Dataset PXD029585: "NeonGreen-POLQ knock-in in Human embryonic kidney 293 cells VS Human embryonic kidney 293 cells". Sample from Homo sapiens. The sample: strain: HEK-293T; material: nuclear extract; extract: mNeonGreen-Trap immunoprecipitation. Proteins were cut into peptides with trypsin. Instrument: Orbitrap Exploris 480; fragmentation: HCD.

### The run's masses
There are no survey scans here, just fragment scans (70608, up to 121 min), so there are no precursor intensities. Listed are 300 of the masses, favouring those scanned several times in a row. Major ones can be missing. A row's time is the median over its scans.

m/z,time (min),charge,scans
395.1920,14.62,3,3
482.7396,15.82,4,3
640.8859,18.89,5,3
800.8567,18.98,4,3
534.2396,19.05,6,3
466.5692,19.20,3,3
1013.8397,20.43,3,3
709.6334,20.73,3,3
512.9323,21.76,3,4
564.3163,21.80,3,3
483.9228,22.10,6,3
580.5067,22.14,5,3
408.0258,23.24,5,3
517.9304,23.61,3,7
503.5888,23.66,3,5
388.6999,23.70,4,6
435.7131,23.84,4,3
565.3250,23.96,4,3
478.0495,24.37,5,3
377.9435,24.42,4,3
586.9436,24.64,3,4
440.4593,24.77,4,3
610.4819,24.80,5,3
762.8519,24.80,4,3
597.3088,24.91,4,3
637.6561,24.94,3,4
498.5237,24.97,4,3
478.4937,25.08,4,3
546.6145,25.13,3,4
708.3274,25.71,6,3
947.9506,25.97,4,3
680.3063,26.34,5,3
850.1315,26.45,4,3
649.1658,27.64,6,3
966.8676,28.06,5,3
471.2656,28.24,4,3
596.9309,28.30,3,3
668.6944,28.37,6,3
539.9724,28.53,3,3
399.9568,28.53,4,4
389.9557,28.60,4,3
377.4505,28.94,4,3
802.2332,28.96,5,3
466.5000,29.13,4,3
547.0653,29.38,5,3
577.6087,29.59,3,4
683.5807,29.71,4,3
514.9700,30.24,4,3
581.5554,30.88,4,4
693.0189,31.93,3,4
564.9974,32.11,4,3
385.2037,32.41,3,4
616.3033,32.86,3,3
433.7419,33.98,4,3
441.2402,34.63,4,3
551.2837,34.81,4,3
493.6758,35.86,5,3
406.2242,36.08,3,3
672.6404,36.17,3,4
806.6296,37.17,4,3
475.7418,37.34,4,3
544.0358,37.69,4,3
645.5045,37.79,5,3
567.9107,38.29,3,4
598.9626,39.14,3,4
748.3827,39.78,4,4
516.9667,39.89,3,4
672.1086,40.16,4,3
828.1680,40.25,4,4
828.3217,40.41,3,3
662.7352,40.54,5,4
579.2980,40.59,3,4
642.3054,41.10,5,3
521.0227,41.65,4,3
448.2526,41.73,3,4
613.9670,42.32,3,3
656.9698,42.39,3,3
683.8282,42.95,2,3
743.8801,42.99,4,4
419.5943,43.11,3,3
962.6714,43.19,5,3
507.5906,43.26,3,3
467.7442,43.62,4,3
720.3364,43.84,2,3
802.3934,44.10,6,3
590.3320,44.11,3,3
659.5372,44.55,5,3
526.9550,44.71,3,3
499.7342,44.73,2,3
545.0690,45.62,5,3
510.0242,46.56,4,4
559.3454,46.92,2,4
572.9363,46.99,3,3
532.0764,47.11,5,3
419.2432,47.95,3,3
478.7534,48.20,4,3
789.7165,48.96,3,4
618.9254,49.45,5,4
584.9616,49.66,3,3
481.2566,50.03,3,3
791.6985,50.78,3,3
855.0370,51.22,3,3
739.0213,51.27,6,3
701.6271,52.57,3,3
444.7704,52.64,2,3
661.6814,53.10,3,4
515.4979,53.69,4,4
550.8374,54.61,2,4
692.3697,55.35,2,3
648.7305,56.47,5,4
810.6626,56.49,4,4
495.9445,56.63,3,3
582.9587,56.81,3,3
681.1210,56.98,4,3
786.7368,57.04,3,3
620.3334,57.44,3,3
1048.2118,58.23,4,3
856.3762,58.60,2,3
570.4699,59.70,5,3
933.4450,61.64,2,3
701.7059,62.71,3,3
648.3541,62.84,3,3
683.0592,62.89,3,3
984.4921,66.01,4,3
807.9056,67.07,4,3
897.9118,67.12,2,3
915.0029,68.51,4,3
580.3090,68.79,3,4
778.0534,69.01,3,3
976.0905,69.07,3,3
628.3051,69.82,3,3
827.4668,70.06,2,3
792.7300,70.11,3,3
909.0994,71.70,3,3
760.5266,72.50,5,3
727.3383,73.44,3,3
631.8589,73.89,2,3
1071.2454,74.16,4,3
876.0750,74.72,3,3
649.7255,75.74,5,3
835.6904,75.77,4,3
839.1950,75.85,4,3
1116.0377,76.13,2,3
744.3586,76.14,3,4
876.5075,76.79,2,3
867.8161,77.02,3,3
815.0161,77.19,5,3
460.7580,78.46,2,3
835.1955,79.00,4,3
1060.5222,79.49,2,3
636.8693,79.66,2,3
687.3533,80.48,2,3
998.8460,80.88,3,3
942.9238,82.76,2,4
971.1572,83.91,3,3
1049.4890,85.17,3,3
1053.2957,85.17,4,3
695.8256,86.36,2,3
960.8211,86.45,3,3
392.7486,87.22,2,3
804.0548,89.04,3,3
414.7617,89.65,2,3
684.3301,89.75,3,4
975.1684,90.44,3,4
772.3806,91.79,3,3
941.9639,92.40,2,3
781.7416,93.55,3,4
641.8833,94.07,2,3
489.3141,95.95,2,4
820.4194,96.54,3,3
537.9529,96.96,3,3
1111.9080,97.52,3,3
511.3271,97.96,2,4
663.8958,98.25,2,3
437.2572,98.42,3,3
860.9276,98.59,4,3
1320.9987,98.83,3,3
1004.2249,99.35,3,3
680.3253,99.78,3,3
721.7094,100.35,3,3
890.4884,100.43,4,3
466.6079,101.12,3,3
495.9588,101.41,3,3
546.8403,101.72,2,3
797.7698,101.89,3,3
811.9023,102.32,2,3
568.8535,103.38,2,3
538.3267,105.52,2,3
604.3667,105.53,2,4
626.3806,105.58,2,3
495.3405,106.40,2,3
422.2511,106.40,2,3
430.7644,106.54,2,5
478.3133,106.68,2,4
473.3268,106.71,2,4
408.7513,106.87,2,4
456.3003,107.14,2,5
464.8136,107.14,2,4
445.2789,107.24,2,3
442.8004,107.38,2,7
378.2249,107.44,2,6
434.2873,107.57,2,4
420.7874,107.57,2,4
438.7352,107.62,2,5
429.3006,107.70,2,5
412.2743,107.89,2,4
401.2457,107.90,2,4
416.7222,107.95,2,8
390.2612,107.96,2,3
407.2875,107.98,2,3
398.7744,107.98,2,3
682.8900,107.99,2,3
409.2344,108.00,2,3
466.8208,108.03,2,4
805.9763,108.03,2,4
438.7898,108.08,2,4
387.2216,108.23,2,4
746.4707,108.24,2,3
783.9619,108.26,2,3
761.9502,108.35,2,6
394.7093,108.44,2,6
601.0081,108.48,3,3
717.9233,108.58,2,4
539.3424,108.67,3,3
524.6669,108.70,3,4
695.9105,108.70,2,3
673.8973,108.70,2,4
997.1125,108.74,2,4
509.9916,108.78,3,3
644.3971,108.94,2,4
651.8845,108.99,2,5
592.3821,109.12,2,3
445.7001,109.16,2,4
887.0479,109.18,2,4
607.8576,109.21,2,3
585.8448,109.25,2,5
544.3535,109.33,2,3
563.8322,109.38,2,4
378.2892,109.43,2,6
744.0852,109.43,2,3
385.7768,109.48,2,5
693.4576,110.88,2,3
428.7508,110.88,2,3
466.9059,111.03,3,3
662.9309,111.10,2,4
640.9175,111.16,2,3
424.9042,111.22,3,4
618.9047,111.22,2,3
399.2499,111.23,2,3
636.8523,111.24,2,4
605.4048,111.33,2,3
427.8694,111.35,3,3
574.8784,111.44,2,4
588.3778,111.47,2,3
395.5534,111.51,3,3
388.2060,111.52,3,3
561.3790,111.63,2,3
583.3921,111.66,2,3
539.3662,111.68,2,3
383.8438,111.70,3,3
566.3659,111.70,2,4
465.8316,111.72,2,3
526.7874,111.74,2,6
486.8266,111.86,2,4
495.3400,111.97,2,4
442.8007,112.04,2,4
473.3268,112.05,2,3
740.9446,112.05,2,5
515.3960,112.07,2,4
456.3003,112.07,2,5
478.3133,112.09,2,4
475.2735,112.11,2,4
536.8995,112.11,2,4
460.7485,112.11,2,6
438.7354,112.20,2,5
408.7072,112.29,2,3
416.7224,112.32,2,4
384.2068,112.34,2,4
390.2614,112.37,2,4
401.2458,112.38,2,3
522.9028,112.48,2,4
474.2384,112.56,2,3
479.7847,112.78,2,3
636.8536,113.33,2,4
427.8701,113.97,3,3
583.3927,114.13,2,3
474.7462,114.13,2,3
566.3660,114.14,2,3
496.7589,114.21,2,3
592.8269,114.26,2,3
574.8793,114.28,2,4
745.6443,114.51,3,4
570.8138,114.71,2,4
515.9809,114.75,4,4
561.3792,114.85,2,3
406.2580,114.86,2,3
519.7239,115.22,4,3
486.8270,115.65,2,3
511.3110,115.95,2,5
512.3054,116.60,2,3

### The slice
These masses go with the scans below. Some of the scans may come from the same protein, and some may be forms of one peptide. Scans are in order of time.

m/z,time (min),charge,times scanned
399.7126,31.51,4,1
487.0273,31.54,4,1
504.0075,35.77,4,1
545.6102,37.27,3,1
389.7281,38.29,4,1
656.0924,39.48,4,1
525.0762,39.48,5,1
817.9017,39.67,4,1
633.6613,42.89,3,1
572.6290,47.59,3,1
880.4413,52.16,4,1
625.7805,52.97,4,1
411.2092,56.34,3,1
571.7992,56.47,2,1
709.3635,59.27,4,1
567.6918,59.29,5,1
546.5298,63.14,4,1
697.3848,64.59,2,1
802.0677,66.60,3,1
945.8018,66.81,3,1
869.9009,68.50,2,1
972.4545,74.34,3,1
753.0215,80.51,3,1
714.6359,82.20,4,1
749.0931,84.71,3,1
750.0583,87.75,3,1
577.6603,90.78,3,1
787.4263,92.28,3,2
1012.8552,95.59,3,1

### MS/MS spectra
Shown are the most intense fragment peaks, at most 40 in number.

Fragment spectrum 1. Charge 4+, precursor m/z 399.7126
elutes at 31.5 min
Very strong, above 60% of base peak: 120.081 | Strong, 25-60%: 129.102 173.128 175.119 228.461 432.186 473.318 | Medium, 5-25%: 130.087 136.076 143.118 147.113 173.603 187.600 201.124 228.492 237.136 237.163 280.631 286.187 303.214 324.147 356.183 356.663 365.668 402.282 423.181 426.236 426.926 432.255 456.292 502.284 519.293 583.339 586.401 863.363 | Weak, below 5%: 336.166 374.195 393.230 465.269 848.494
Putative peptide: HVHADSTDFLAVKR
Assignment confidence: 99%
From: ATP-dependent DNA helicase Q4 (RECQL4, O94761)
What each peak is: 120.081 -> immonium F, 175.119 -> y1, 187.600 -> b3²⁺, 237.136 -> b2, 237.163 -> y4²⁺, 280.631 -> b5²⁺, 286.187 -> y2-NH3, 303.214 -> y2, 324.147 -> b6²⁺, 356.183 -> b3-H2O, 365.668 -> b7-H2O²⁺, 374.195 -> b3, 402.282 -> y3, 423.181 -> b8-H2O²⁺, 432.186 -> b8²⁺, 456.292 -> y4-NH3, 473.318 -> y4, 586.401 -> y5, 848.494 -> y7, 863.363 -> b8

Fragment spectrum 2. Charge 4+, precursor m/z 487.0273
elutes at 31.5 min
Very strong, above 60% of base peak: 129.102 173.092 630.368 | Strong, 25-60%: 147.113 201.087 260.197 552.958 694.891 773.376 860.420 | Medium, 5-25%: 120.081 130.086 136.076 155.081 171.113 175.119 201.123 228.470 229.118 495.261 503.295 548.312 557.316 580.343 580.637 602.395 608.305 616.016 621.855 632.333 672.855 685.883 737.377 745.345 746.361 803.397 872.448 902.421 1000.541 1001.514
Putative peptide: VEVVERKEHLHTDILK
Assignment confidence: 90%
From: Methyl-CpG-binding domain protein 4 (MBD4, O95243)
What each peak is: 129.102 -> y1-H2O, 130.086 -> y1-NH3, 147.113 -> y1, 201.123 -> a2, 229.118 -> b2, 260.197 -> y2, 616.016 -> y15³⁺

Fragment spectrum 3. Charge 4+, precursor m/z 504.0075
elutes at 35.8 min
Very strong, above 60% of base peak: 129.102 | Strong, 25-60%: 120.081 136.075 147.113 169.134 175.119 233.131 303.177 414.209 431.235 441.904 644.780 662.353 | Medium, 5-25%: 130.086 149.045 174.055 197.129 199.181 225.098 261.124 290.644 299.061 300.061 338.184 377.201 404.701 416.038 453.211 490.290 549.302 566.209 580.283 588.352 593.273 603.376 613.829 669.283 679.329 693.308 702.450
Putative peptide: M(ox)LTEAGAPELQRHELSSK
Assignment confidence: 90%
From: ATP-dependent RNA helicase DDX51 (DDX51, Q8N8A6)
What each peak is: 129.102 -> y1-H2O, 130.086 -> y1-NH3, 147.113 -> y1, 197.129 -> b2-CH4SO, 233.131 -> a2, 261.124 -> b2, 441.904 -> y11³⁺, 549.302 -> y9²⁺, 613.829 -> y10²⁺, 662.353 -> y11²⁺

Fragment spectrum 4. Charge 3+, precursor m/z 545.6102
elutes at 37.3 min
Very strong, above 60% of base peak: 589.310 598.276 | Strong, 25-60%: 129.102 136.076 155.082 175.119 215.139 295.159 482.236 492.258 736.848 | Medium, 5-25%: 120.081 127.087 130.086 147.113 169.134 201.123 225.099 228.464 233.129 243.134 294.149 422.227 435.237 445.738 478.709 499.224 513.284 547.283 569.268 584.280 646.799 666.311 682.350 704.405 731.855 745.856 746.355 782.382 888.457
Putative peptide: VLRDGFAEEAPSTSR
Assignment confidence: 60%
Other candidates: ELVNYGANVNAQSQK (prob. 10%)
From: Non-structural maintenance of chromosomes element 3 homolog (NSMCE3, Q96MG7), if the peptide is right
What each peak is, taking the likeliest candidate: 120.081 -> immonium F, 175.119 -> y1, 547.283 -> y5, 888.457 -> b8

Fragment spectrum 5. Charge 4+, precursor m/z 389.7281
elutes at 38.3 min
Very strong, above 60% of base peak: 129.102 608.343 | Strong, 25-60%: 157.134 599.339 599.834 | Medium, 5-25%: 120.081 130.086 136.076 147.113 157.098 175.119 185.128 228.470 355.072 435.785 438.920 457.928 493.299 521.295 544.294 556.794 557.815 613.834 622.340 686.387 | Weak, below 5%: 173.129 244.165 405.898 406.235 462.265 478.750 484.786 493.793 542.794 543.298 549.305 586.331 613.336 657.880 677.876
Putative peptide: ALGVTEDRLRGQLK
Assignment confidence: 99%
From: Mitochondrial proton/calcium exchanger protein (LETM1, O95202)
What each peak is: 129.102 -> y1-H2O, 130.086 -> y1-NH3, 147.113 -> y1, 157.098 -> int GV, 157.134 -> a2, 185.128 -> b2, 405.898 -> y10³⁺, 406.235 -> y10³⁺ isotope, 435.785 -> y7²⁺, 438.920 -> y11³⁺, 457.928 -> y12³⁺, 484.786 -> y8-NH3²⁺, 493.299 -> y8²⁺, 549.305 -> y9-NH3²⁺, 557.815 -> y9²⁺, 599.339 -> y10-H2O²⁺, 599.834 -> y10-NH3²⁺, 608.343 -> y10²⁺, 657.880 -> y11²⁺, 677.876 -> y12-NH3²⁺, 686.387 -> y12²⁺

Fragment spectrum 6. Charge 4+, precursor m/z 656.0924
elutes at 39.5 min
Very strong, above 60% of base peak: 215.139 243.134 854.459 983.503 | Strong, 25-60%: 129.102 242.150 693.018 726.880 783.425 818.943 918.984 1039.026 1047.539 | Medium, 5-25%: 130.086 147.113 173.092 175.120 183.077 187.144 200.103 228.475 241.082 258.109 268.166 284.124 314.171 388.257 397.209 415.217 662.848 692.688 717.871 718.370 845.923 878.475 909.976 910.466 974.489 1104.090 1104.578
Putative peptide: LEATLQEEAAIQQEHREKELQK
Assignment confidence: 99%
From: Mitochondrial proton/calcium exchanger protein (LETM1, O95202)
What each peak is: 129.102 -> y1-H2O, 130.086 -> y1-NH3, 147.113 -> y1, 173.092 -> int AT, 215.139 -> a2, 242.150 -> int LQ, 243.134 -> b2, 258.109 -> int QE, 314.171 -> b3, 388.257 -> y3, 397.209 -> b4-H2O, 415.217 -> b4, 662.848 -> y10²⁺, 717.871 -> y11-H2O²⁺, 718.370 -> y11-NH3²⁺, 726.880 -> y11²⁺, 783.425 -> y12²⁺, 818.943 -> y13²⁺, 854.459 -> y14²⁺, 909.976 -> y15-H2O²⁺, 910.466 -> y15-NH3²⁺, 918.984 -> y15²⁺, 974.489 -> y16-H2O²⁺, 983.503 -> y16²⁺, 1039.026 -> y17-NH3²⁺, 1047.539 -> y17²⁺

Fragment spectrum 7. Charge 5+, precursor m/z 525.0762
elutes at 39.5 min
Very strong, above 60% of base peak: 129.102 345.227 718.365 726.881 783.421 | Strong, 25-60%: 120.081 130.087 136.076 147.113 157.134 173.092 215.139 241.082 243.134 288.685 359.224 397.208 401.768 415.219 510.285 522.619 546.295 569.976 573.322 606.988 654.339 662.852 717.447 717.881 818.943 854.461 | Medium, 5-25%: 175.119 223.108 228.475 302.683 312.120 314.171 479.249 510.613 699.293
The same neutral mass as scan 6, in a different charge state and at about the same time. Shared peaks include scan 6's b3, b4, y1, y10²⁺, y11²⁺, y12²⁺, y13²⁺ and y14²⁺.
Putative peptide: LEATLQEEAAIQQEHREKELQK
Assignment confidence: 90%
From: Mitochondrial proton/calcium exchanger protein (LETM1, O95202)
What each peak is: 129.102 -> y1-H2O, 130.087 -> y1-NH3, 147.113 -> y1, 173.092 -> int AT, 215.139 -> a2, 243.134 -> b2, 314.171 -> b3, 397.208 -> b4-H2O, 415.219 -> b4, 522.619 -> y12³⁺, 546.295 -> y13³⁺, 569.976 -> y14³⁺, 654.339 -> y10-NH3²⁺, 662.852 -> y10²⁺, 717.881 -> y11-H2O²⁺, 718.365 -> y11-NH3²⁺, 726.881 -> y11²⁺, 783.421 -> y12²⁺, 818.943 -> y13²⁺, 854.461 -> y14²⁺

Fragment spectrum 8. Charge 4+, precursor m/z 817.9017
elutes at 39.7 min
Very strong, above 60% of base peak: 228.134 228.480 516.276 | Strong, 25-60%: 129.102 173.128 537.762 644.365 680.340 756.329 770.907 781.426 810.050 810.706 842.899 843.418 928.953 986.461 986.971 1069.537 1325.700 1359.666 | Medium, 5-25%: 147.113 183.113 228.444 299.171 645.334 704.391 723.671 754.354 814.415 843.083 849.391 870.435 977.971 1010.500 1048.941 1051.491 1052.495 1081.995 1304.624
Putative peptide: LNAPQHPPVDVEDGDGSSQSSSALVHKPSANK
Assignment confidence: 90%
From: Junctophilin-1 (JPH1, Q9HDC5)
What each peak is: 129.102 -> y1-H2O, 147.113 -> y1, 228.134 -> b2, 299.171 -> b3, 516.276 -> y5, 644.365 -> y6, 770.907 -> y15²⁺, 781.426 -> y7, 814.415 -> y16²⁺, 928.953 -> y19²⁺, 977.971 -> y20-NH3²⁺, 986.461 -> y20²⁺, 986.971 -> y20²⁺ isotope, 1052.495 -> y31³⁺, 1069.537 -> b10, 1304.624 -> y26²⁺, 1325.700 -> y13

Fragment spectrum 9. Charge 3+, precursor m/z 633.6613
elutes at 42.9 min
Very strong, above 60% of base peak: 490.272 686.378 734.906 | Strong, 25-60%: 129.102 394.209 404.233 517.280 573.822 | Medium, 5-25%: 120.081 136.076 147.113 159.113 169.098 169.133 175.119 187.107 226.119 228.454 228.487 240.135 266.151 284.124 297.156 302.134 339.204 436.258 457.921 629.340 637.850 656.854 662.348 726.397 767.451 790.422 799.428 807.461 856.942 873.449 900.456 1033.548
Putative peptide: VSDEPPQLPEPQPRPGR
Assignment confidence: 99%
From: ATP-dependent DNA helicase Q4 (RECQL4, O94761)
What each peak is: 159.113 -> a2, 169.098 -> b2-H2O, 175.119 -> y1, 187.107 -> b2, 226.119 -> int PQ, 284.124 -> b3-H2O, 302.134 -> b3, 339.204 -> int PQL, 404.233 -> y7²⁺, 436.258 -> int PPQL, 517.280 -> y9²⁺, 573.822 -> y10²⁺, 629.340 -> y11-NH3²⁺, 637.850 -> y11²⁺, 662.348 -> int PPQLPE, 686.378 -> y12²⁺, 726.397 -> y13-NH3²⁺, 734.906 -> y13²⁺, 790.422 -> y7-NH3, 799.428 -> y14²⁺, 807.461 -> y7, 856.942 -> y15²⁺, 900.456 -> y16²⁺, 1033.548 -> y9

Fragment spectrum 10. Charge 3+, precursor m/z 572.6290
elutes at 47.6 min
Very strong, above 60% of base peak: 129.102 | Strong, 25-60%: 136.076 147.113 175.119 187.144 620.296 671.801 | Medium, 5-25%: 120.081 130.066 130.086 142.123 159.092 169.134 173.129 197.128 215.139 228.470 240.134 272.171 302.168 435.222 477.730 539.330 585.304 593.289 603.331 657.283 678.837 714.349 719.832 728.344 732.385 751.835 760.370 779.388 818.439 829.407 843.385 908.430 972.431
Putative peptide: GAAQREFHGLGDCIIK as its M+1 isotope
Assignment confidence: 90%
From: ADP/ATP translocase 1 (SLC25A4, P12235)
What each peak is: 120.081 -> immonium F, 129.102 -> y1-H2O, 130.086 -> y1-NH3, 147.113 -> y1, 187.144 -> y3²⁺, 477.730 -> b9²⁺, 620.296 -> b12²⁺, 671.801 -> b13²⁺, 719.832 -> b14-NH3²⁺, 728.344 -> b14²⁺, 760.370 -> b7, 818.439 -> y8

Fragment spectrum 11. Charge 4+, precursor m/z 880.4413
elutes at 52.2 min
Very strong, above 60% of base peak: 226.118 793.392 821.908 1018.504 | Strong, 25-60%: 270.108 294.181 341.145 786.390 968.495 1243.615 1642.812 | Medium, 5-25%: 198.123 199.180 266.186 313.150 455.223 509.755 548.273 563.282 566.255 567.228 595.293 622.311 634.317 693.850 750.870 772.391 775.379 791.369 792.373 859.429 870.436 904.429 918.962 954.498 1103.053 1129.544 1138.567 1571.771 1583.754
Putative peptide: not identified

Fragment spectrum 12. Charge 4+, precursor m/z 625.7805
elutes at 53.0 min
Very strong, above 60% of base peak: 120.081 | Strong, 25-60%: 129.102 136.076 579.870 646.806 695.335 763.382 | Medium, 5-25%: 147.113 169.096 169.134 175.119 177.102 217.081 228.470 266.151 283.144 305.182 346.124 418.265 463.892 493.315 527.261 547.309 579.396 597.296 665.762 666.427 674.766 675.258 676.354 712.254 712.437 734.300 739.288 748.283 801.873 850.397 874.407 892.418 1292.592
Putative peptide: DSEHNEKYEDTFLESEEIGTK
Assignment confidence: 90%
From: Methyl-CpG-binding domain protein 4 (MBD4, O95243)
What each peak is: 120.081 -> immonium F, 129.102 -> y1-H2O, 136.076 -> immonium Y, 147.113 -> y1, 217.081 -> int SE, 305.182 -> y3, 346.124 -> int EDT, 418.265 -> y4, 547.309 -> y5, 665.762 -> b11-H2O²⁺, 674.766 -> b11²⁺, 676.354 -> y6, 712.254 -> b6, 763.382 -> y7, 874.407 -> y8-H2O, 892.418 -> y8

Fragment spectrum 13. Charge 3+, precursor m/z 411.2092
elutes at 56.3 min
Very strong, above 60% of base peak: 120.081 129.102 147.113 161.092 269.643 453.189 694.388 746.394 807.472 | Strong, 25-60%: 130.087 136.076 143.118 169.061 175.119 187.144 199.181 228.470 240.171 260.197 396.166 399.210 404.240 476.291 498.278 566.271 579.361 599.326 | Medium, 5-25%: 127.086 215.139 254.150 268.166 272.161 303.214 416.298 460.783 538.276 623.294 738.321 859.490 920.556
Putative peptide: EFHGLGDCIIK
Assignment confidence: 90%
From: ADP/ATP translocase 1 (SLC25A4, P12235)
What each peak is: 120.081 -> immonium F, 129.102 -> y1-H2O, 130.087 -> y1-NH3, 147.113 -> y1, 187.144 -> y3²⁺, 260.197 -> y2, 396.166 -> b3-H2O, 453.189 -> b4-H2O, 476.291 -> y4, 566.271 -> b5-H2O, 623.294 -> b6-H2O, 738.321 -> b7-H2O
Apparently also in the isolation window: VGITLFTVSHR, charge 3, m/z 410.57; its peaks: 175.119 -> y1, 399.210 -> y3, 498.278 -> y4, 599.326 -> y5, 746.394 -> y6

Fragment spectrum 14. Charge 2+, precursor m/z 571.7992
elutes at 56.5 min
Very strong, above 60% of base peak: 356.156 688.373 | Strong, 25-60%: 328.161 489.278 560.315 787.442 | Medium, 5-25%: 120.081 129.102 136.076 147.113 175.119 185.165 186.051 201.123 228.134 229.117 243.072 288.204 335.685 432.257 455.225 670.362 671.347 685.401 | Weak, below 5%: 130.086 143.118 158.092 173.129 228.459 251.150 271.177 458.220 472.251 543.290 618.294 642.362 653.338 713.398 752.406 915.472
Putative peptide: KERDAAPAER
Assignment confidence: 90%
From: Putative transmembrane protein INAFM2 (INAFM2, P0DMQ5)
What each peak is: 158.092 -> y1-NH3, 175.119 -> y1, 455.225 -> y4-NH3, 472.251 -> y4, 543.290 -> y5, 653.338 -> b6-H2O, 671.347 -> b6

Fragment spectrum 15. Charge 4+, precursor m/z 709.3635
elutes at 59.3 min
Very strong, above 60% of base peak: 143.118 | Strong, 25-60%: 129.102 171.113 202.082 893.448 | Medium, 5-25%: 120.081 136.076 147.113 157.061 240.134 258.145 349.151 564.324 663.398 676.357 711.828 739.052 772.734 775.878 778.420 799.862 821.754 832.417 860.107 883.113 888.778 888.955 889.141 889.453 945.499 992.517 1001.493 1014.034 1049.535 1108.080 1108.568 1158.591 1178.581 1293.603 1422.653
Putative peptide: GLSNFTSTHLLLKEDEGVDDVNFRK
Assignment confidence: 99%
From: Methyl-CpG-binding domain protein 4 (MBD4, O95243)
What each peak is: 120.081 -> immonium F, 129.102 -> y1-H2O, 143.118 -> a2, 147.113 -> y1, 171.113 -> b2, 202.082 -> int SN, 240.134 -> b3-H2O, 258.145 -> b3, 349.151 -> int SNF, 564.324 -> y4, 663.398 -> y5, 676.357 -> y17³⁺, 711.828 -> y12²⁺, 739.052 -> y19³⁺, 772.734 -> y20³⁺, 775.878 -> y13²⁺, 778.420 -> y6, 821.754 -> y21³⁺, 832.417 -> y14²⁺, 888.778 -> y23³⁺, 888.955 -> y15²⁺, 893.448 -> y7, 945.499 -> y16²⁺, 992.517 -> y8, 1014.034 -> y17²⁺, 1049.535 -> y9, 1108.080 -> y19²⁺, 1158.591 -> y20²⁺, 1178.581 -> y10, 1293.603 -> y11, 1422.653 -> y12

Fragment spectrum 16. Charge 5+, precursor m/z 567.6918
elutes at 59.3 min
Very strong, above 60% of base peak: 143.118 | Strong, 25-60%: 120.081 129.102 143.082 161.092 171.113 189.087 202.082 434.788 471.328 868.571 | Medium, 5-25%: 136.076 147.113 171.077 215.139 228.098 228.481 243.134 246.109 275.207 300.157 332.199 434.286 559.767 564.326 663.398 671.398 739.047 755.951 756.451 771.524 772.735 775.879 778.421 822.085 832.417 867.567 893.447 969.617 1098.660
Same neutral mass as scan 15, in a different charge state and at about the same time. Recurring here: scan 15's y4, y5, y6, y7, y13²⁺, y14²⁺, y19³⁺ and y20³⁺.
Putative peptide: GLSNFTSTHLLLKEDEGVDDVNFRK
Assignment confidence: 90%
From: Methyl-CpG-binding domain protein 4 (MBD4, O95243)
What each peak is: 120.081 -> immonium F, 129.102 -> y1-H2O, 143.118 -> a2, 147.113 -> y1, 171.113 -> b2, 332.199 -> y5²⁺, 564.326 -> y4, 663.398 -> y5, 739.047 -> y19³⁺, 772.735 -> y20³⁺, 775.879 -> y13²⁺, 778.421 -> y6, 832.417 -> y14²⁺, 893.447 -> y7

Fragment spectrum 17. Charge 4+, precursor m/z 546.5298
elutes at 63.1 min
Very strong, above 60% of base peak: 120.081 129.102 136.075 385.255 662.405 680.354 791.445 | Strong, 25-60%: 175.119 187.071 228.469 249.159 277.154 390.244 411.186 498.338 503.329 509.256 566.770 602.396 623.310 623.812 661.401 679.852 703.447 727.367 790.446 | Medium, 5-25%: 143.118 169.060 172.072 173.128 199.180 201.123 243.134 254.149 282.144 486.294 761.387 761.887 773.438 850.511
Putative peptide: NGETSLKPEDFDFTVLSKR
Assignment confidence: 90%
From: Methyl-CpG-binding domain protein 4 (MBD4, O95243)
What each peak is: 120.081 -> immonium F, 172.072 -> b2, 175.119 -> y1, 390.244 -> y3, 503.329 -> y4, 602.396 -> y5, 703.447 -> y6, 727.367 -> y12²⁺, 850.511 -> y7

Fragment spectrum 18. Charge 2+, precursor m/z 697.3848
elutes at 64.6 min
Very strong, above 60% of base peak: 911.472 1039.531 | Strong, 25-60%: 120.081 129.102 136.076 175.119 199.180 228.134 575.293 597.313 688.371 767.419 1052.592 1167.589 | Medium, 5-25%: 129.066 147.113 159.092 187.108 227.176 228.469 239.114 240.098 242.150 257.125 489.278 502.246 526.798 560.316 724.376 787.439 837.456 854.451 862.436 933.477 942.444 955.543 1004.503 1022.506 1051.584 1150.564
Putative peptide: LLQQGSAVFQFR
Assignment confidence: 99%
From: Dolichol kinase (DOLK, Q9UPQ8)
What each peak is: 120.081 -> immonium F, 175.119 -> y1, 199.180 -> a2, 227.176 -> b2, 242.150 -> int LQ, 257.125 -> int QQ, 575.293 -> y10-H2O²⁺, 597.313 -> y4, 688.371 -> p-H2O²⁺, 767.419 -> y6, 854.451 -> y7, 911.472 -> y8, 1022.506 -> y9-NH3, 1039.531 -> y9, 1150.564 -> y10-NH3, 1167.589 -> y10

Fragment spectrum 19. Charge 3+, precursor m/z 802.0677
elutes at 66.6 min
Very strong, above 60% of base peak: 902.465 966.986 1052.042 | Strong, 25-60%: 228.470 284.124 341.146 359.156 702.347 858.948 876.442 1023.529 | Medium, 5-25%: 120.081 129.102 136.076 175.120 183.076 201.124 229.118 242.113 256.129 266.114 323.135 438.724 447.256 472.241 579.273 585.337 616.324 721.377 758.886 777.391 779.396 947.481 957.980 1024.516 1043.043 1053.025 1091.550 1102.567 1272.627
Putative peptide: (ac)-GTTGLESLSLGDRGAAPTVTSSER
Assignment confidence: 99%
From: Methyl-CpG-binding domain protein 4 (MBD4, O95243)
What each peak is: 175.120 -> y1, 183.076 -> b2-H2O, 201.124 -> int SL, 284.124 -> b3-H2O, 341.146 -> b4-H2O, 359.156 -> b4, 438.724 -> y8²⁺, 472.241 -> b5, 579.273 -> y5, 616.324 -> y12²⁺, 702.347 -> y14²⁺, 758.886 -> y15²⁺, 779.396 -> y7, 858.948 -> y17²⁺, 876.442 -> y8, 902.465 -> y18²⁺, 947.481 -> y9, 957.980 -> y19-H2O²⁺, 966.986 -> y19²⁺, 1023.529 -> y20²⁺, 1052.042 -> y21²⁺, 1102.567 -> y22²⁺

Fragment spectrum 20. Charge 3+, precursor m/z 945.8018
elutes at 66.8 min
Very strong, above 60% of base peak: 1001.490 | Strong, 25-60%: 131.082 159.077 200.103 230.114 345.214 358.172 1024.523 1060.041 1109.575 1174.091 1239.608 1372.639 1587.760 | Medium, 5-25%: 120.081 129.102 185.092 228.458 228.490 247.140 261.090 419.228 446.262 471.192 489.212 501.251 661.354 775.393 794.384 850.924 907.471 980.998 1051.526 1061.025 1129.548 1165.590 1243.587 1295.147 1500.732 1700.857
Putative peptide: SAAQMEVASFLLSKENQPENSQTPTK
Assignment confidence: 99%
From: Cell division cycle protein 20 homolog (CDC20, Q12834)
What each peak is: 120.081 -> immonium F, 129.102 -> y1-H2O, 131.082 -> a2, 159.077 -> b2, 200.103 -> int AQ, 230.114 -> b3, 261.090 -> int ME, 345.214 -> y3, 358.172 -> b4, 419.228 -> int ASFL, 446.262 -> y4, 489.212 -> b5, 501.251 -> y9²⁺, 661.354 -> y6, 775.393 -> y7, 794.384 -> y14²⁺, 850.924 -> y15²⁺, 907.471 -> y16²⁺, 980.998 -> y17²⁺, 1001.490 -> y9, 1024.523 -> y18²⁺, 1051.526 -> y19-NH3²⁺, 1060.041 -> y19²⁺, 1109.575 -> y20²⁺, 1129.548 -> y10, 1165.590 -> y21-NH3²⁺, 1174.091 -> y21²⁺, 1239.608 -> y22²⁺, 1243.587 -> y11, 1295.147 -> y23-NH3²⁺, 1372.639 -> y12, 1500.732 -> y13, 1587.760 -> y14, 1700.857 -> y15

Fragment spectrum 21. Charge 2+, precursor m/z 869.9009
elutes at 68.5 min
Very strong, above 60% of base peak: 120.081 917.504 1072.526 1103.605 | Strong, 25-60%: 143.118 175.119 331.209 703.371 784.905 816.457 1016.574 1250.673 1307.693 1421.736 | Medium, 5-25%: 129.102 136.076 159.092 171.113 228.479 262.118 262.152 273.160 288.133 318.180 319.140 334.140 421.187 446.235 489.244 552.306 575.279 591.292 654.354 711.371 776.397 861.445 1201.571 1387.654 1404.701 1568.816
Putative peptide: YSTWEPEENILDSR
Assignment confidence: 90%
From: Chromobox protein homolog 6 (CBX6, O95503)
What each peak is: 136.076 -> immonium Y, 159.092 -> immonium W, 175.119 -> y1, 262.152 -> y2, 334.140 -> b3-H2O, 1072.526 -> y9, 1201.571 -> y10, 1387.654 -> y11
Apparently also in the isolation window: GIFNGFSVTLKEDGVR, charge 2, m/z 869.96; its peaks: 171.113 -> b2, 318.180 -> b3, 331.209 -> y3, 446.235 -> y4, 489.244 -> b5, 575.279 -> y5, 703.371 -> y6, 816.457 -> y7, 917.504 -> y8, 1016.574 -> y9, 1103.605 -> y10, 1250.673 -> y11, 1307.693 -> y12, 1421.736 -> y13, 1568.816 -> y14

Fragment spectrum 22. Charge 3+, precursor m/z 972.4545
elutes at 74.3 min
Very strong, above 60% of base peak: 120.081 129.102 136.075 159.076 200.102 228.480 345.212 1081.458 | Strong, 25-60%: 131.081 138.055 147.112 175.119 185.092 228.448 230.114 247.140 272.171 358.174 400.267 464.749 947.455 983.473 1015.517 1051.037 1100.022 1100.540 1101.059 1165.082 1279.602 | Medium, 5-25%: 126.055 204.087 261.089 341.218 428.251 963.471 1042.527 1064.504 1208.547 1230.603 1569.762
Relative to scan 20, the neutral mass is about 79.96 Da heavier. The peaks in common include that scan's b2, b3, b4 and y3. Moved by the same mass, divided by the ion's charge: scan 20's y9 to 1081.458, y16²⁺ to 947.455, y18²⁺ to 1064.504, y19²⁺ to 1100.022, y22²⁺ to 1279.602.
Putative peptide: SAAQMEVASFLLSKENQPENSQT(ph)PTK
Assignment confidence: 80%
Other candidates: SAAQMEVASFLLSKENQPENS(ph)QTPTK (prob. 10%)
From: Cell division cycle protein 20 homolog (CDC20, Q12834)
What each peak is, taking the likeliest candidate: 120.081 -> immonium F, 129.102 -> y1-H2O, 131.081 -> a2, 147.112 -> y1, 159.076 -> b2, 200.102 -> int AQ, 230.114 -> b3, 261.089 -> int ME, 345.212 -> y3, 358.174 -> b4, 428.251 -> y4-H3PO4, 947.455 -> y16²⁺, 983.473 -> y9-H3PO4, 1015.517 -> y18-H3PO4²⁺, 1051.037 -> y19-H3PO4²⁺, 1064.504 -> y18²⁺, 1081.458 -> y9, 1100.022 -> y19²⁺, 1165.082 -> y21-H3PO4²⁺, 1230.603 -> b12-H2O, 1279.602 -> y22²⁺, 1569.762 -> y14-H3PO4

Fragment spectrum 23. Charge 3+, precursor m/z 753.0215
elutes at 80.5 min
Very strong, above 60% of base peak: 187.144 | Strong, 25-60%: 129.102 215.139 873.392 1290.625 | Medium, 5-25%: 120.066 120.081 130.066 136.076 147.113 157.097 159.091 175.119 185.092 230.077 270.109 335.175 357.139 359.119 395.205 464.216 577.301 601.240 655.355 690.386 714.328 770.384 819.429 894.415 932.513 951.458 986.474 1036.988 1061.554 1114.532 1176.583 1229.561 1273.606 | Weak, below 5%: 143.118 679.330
Putative peptide: SPGDLTAEEKDQICDFLYGR
Assignment confidence: 99%
From: ATP-dependent DNA helicase Q4 (RECQL4, O94761)
What each peak is: 120.081 -> immonium F, 136.076 -> immonium Y, 157.097 -> a2, 175.119 -> y1, 185.092 -> b2, 270.109 -> int PGD, 357.139 -> b4, 395.205 -> y3, 655.355 -> y5, 679.330 -> y11²⁺, 770.384 -> y6, 873.392 -> y7, 894.415 -> y15²⁺, 986.474 -> y8, 1036.988 -> y18²⁺, 1114.532 -> y9, 1229.561 -> y10
Apparently also in the isolation window: TLNDELEIIEGMK, charge 2, m/z 752.88; its peaks: 147.113 -> y1, 215.139 -> b2, 335.175 -> y3, 464.216 -> y4, 577.301 -> y5, 690.386 -> y6, 819.429 -> y7, 932.513 -> y8, 1061.554 -> y9, 1176.583 -> y10, 1290.625 -> y11

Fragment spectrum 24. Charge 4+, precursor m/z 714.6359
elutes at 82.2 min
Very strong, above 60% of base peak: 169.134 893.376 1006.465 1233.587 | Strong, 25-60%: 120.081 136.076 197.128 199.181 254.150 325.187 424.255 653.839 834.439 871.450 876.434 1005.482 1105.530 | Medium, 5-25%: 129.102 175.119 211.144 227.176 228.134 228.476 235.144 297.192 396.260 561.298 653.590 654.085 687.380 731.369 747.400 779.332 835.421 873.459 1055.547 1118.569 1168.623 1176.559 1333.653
Putative peptide: LLQPLVPRYEEALSQLEESVKEER
Assignment confidence: 90%
From: ATP-dependent RNA helicase DDX51 (DDX51, Q8N8A6)
What each peak is: 136.076 -> immonium Y, 175.119 -> y1, 199.181 -> a2, 227.176 -> b2, 561.298 -> y4, 731.369 -> y18³⁺, 747.400 -> y6, 834.439 -> y21³⁺, 876.434 -> y7, 1005.482 -> y8, 1118.569 -> y9, 1333.653 -> y11

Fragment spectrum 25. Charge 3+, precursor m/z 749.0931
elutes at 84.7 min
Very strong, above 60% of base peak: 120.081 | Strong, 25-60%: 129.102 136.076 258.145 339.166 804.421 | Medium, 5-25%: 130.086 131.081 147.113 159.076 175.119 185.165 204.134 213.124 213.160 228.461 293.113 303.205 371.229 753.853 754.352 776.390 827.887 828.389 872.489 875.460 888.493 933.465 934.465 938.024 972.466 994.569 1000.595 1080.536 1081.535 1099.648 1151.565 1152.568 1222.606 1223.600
Putative peptide: SAVLVSNSQFLVKPLDMIVGK
Assignment confidence: 99%
From: Tubulin delta chain (TUBD1, Q9UJT1)
What each peak is: 120.081 -> immonium F, 129.102 -> y1-H2O, 130.086 -> y1-NH3, 131.081 -> a2, 147.113 -> y1, 159.076 -> b2, 185.165 -> int VL-CO, 204.134 -> y2, 213.160 -> int VL, 258.145 -> b3, 303.205 -> y3, 371.229 -> b4, 872.489 -> y8, 888.493 -> y16²⁺, 938.024 -> y17²⁺, 994.569 -> y18²⁺, 1000.595 -> y9, 1099.648 -> y10

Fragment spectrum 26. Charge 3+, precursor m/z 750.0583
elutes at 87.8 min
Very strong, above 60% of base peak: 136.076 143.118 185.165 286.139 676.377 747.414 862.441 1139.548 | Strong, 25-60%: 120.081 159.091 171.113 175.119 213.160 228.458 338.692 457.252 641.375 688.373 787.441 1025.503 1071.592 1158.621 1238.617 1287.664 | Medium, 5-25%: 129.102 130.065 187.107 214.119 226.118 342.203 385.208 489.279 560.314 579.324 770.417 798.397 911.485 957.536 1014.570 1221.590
Putative peptide: GIDVQGVELVVNYDAPQYLR
Assignment confidence: 99%
From: ATP-dependent RNA helicase DDX51 (DDX51, Q8N8A6)
What each peak is: 136.076 -> immonium Y, 143.118 -> a2, 171.113 -> b2, 175.119 -> y1, 185.165 -> int LV-CO, 213.160 -> int LV, 214.119 -> int VN, 226.118 -> int PQ, 286.139 -> b3, 338.692 -> y5²⁺, 342.203 -> int VEL, 385.208 -> b4, 579.324 -> y4, 676.377 -> y5, 747.414 -> y6, 798.397 -> b8, 862.441 -> y7, 911.485 -> b9, 1025.503 -> y8, 1139.548 -> y9, 1221.590 -> y10-NH3, 1238.617 -> y10

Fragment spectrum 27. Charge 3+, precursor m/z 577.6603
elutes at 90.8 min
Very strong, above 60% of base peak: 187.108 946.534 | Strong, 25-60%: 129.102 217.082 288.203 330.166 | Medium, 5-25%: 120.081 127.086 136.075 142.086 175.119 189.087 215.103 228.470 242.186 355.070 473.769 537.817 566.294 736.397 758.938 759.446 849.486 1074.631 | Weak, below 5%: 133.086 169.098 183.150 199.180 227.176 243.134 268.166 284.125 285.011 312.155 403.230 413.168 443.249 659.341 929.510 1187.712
Putative peptide: DVSELLKPLGLYDLR
Assignment confidence: 99%
From: Methyl-CpG-binding domain protein 4 (MBD4, O95243)
What each peak is: 136.075 -> immonium Y, 175.119 -> y1, 187.108 -> a2, 189.087 -> int SE-CO, 199.180 -> int LL-CO, 215.103 -> b2, 217.082 -> int SE, 227.176 -> int LL, 242.186 -> int LK, 243.134 -> int EL, 268.166 -> int PLG, 284.125 -> b3-H2O, 288.203 -> y2, 312.155 -> int SEL-H2O, 330.166 -> int SEL, 403.230 -> y3, 413.168 -> b4-H2O, 443.249 -> int SELL, 473.769 -> y8²⁺, 537.817 -> y9²⁺, 566.294 -> y4, 659.341 -> int PLGLYD, 736.397 -> y6, 758.938 -> y13²⁺, 759.446 -> y13²⁺ isotope, 849.486 -> y7, 929.510 -> y8-NH3, 946.534 -> y8, 1074.631 -> y9, 1187.712 -> y10

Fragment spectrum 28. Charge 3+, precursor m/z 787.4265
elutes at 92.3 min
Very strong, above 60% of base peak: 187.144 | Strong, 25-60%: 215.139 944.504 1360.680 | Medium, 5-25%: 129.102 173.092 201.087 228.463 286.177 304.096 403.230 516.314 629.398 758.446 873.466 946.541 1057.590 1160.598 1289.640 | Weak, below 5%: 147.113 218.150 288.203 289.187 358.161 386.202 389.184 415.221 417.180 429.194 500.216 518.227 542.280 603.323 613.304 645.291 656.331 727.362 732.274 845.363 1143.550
Compared with scan 27, this peptide measures about 629.30 Da heavier. Shared peaks include that scan's y2, y3 and y8.
Putative peptide: TADWRDVSELLKPLGLYDLR
Assignment confidence: 60%
From: Methyl-CpG-binding domain protein 4 (MBD4, O95243), if the peptide is right
What each peak is: 173.092 -> b2, 288.203 -> y2, 386.202 -> y3-NH3, 403.230 -> y3, 946.541 -> y8, 1057.590 -> y9-NH3
Apparently also in the isolation window: TIAECLADELINAAK, charge 2, m/z 787.91; its peaks: 147.113 -> y1, 215.139 -> b2, 218.150 -> y2, 286.177 -> b3, 289.187 -> y3, 415.221 -> b4, 516.314 -> y5, 518.227 -> b5, 629.398 -> y6, 758.446 -> y7, 873.466 -> y8, 944.504 -> y9, 1160.598 -> y11, 1289.640 -> y12, 1360.680 -> y13

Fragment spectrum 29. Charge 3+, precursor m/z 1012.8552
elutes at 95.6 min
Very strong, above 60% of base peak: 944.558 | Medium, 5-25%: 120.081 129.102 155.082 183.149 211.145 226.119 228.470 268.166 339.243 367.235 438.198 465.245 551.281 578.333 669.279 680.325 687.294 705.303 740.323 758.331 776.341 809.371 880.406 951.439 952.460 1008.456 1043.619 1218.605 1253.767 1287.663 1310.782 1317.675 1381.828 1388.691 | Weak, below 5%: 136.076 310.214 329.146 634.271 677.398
Putative peptide: STSASAEAAPDGPALEEAAGPLVPGLVLGGFGK
Assignment confidence: 90%
From: ATP-dependent RNA helicase DDX51 (DDX51, Q8N8A6)
What each peak is: 120.081 -> immonium F, 129.102 -> y1-H2O, 155.082 -> int GP, 183.149 -> int PL-CO, 211.145 -> int PL, 226.119 -> int GPA, 268.166 -> int GPL, 310.214 -> int PLV, 329.146 -> b4-H2O, 367.235 -> int GPLV, 438.198 -> int PDGPA, 465.245 -> y5, 551.281 -> int PDGPAL, 578.333 -> y6, 634.271 -> b7, 677.398 -> y7, 687.294 -> b8-H2O, 705.303 -> b8, 758.331 -> b9-H2O, 776.341 -> b9, 944.558 -> y10, 1043.619 -> y11, 1253.767 -> y13, 1310.782 -> y14, 1381.828 -> y15

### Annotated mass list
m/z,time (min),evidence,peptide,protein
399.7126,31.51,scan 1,HVHADSTDFLAVKR,RECQL4
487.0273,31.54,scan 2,VEVVERKEHLHTDILK,MBD4
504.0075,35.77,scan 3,M(ox)LTEAGAPELQRHELSSK,DDX51
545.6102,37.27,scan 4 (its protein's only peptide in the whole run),VLRDGFAEEAPSTSR (uncertain),"NSMCE3, if the peptide is right (rests on one peptide)"
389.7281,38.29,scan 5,ALGVTEDRLRGQLK,LETM1
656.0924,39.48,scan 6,LEATLQEEAAIQQEHREKELQK,LETM1
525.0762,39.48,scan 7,LEATLQEEAAIQQEHREKELQK,LETM1
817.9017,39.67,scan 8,LNAPQHPPVDVEDGDGSSQSSSALVHKPSANK,JPH1
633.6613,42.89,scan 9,VSDEPPQLPEPQPRPGR,RECQL4
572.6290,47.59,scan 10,GAAQREFHGLGDCIIK as its M+1 isotope,SLC25A4
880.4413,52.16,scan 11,unknown,-
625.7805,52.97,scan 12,DSEHNEKYEDTFLESEEIGTK,MBD4
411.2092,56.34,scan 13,EFHGLGDCIIK,SLC25A4
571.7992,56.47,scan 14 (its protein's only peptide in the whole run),KERDAAPAER,INAFM2 (rests on one peptide)
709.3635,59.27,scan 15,GLSNFTSTHLLLKEDEGVDDVNFRK,MBD4
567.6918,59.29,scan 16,GLSNFTSTHLLLKEDEGVDDVNFRK,MBD4
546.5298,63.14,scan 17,NGETSLKPEDFDFTVLSKR,MBD4
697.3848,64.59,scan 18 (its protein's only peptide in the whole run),LLQQGSAVFQFR,DOLK (rests on one peptide)
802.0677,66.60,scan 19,(ac)-GTTGLESLSLGDRGAAPTVTSSER,MBD4
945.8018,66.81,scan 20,SAAQMEVASFLLSKENQPENSQTPTK,CDC20
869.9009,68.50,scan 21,YSTWEPEENILDSR,CBX6
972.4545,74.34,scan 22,SAAQMEVASFLLSKENQPENSQT(ph)PTK (site uncertain),CDC20
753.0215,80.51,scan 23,SPGDLTAEEKDQICDFLYGR,RECQL4
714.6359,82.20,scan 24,LLQPLVPRYEEALSQLEESVKEER,DDX51
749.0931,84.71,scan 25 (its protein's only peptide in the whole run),SAVLVSNSQFLVKPLDMIVGK,TUBD1 (rests on one peptide)
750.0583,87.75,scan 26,GIDVQGVELVVNYDAPQYLR,DDX51
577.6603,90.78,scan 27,DVSELLKPLGLYDLR,MBD4
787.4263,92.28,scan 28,TADWRDVSELLKPLGLYDLR (uncertain),"MBD4, if the peptide is right"
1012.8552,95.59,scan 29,STSASAEAAPDGPALEEAAGPLVPGLVLGGFGK,DDX51

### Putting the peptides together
- Scans 1, 9 and 23: 3 peptides of ATP-dependent DNA helicase Q4 (RECQL4, O94761). These scans cover residues 155-171, 831-844 and 1039-1058 of its 1208 residues.
- Scans 2, 12, 15, 16, 17, 19 and 27: 6 peptides of Methyl-CpG-binding domain protein 4 (MBD4, O95243). These scans cover residues 2-25, 131-149, 203-227, 341-377 and 498-512 of its 580 residues. Scan 28 may belong here too.
- Scans 3, 24, 26 and 29: 4 peptides of ATP-dependent RNA helicase DDX51 (DDX51, Q8N8A6). These scans cover residues 136-168, 568-587 and 620-661 of its 666 residues.
- Scans 5, 6 and 7: 2 peptides of Mitochondrial proton/calcium exchanger protein (LETM1, O95202). These scans cover residues 386-399 and 466-487 of its 739 residues.
- Scans 10 and 13: 2 peptides of ADP/ATP translocase 1 (SLC25A4, P12235). These scans cover residues 148-163 of its 298 residues.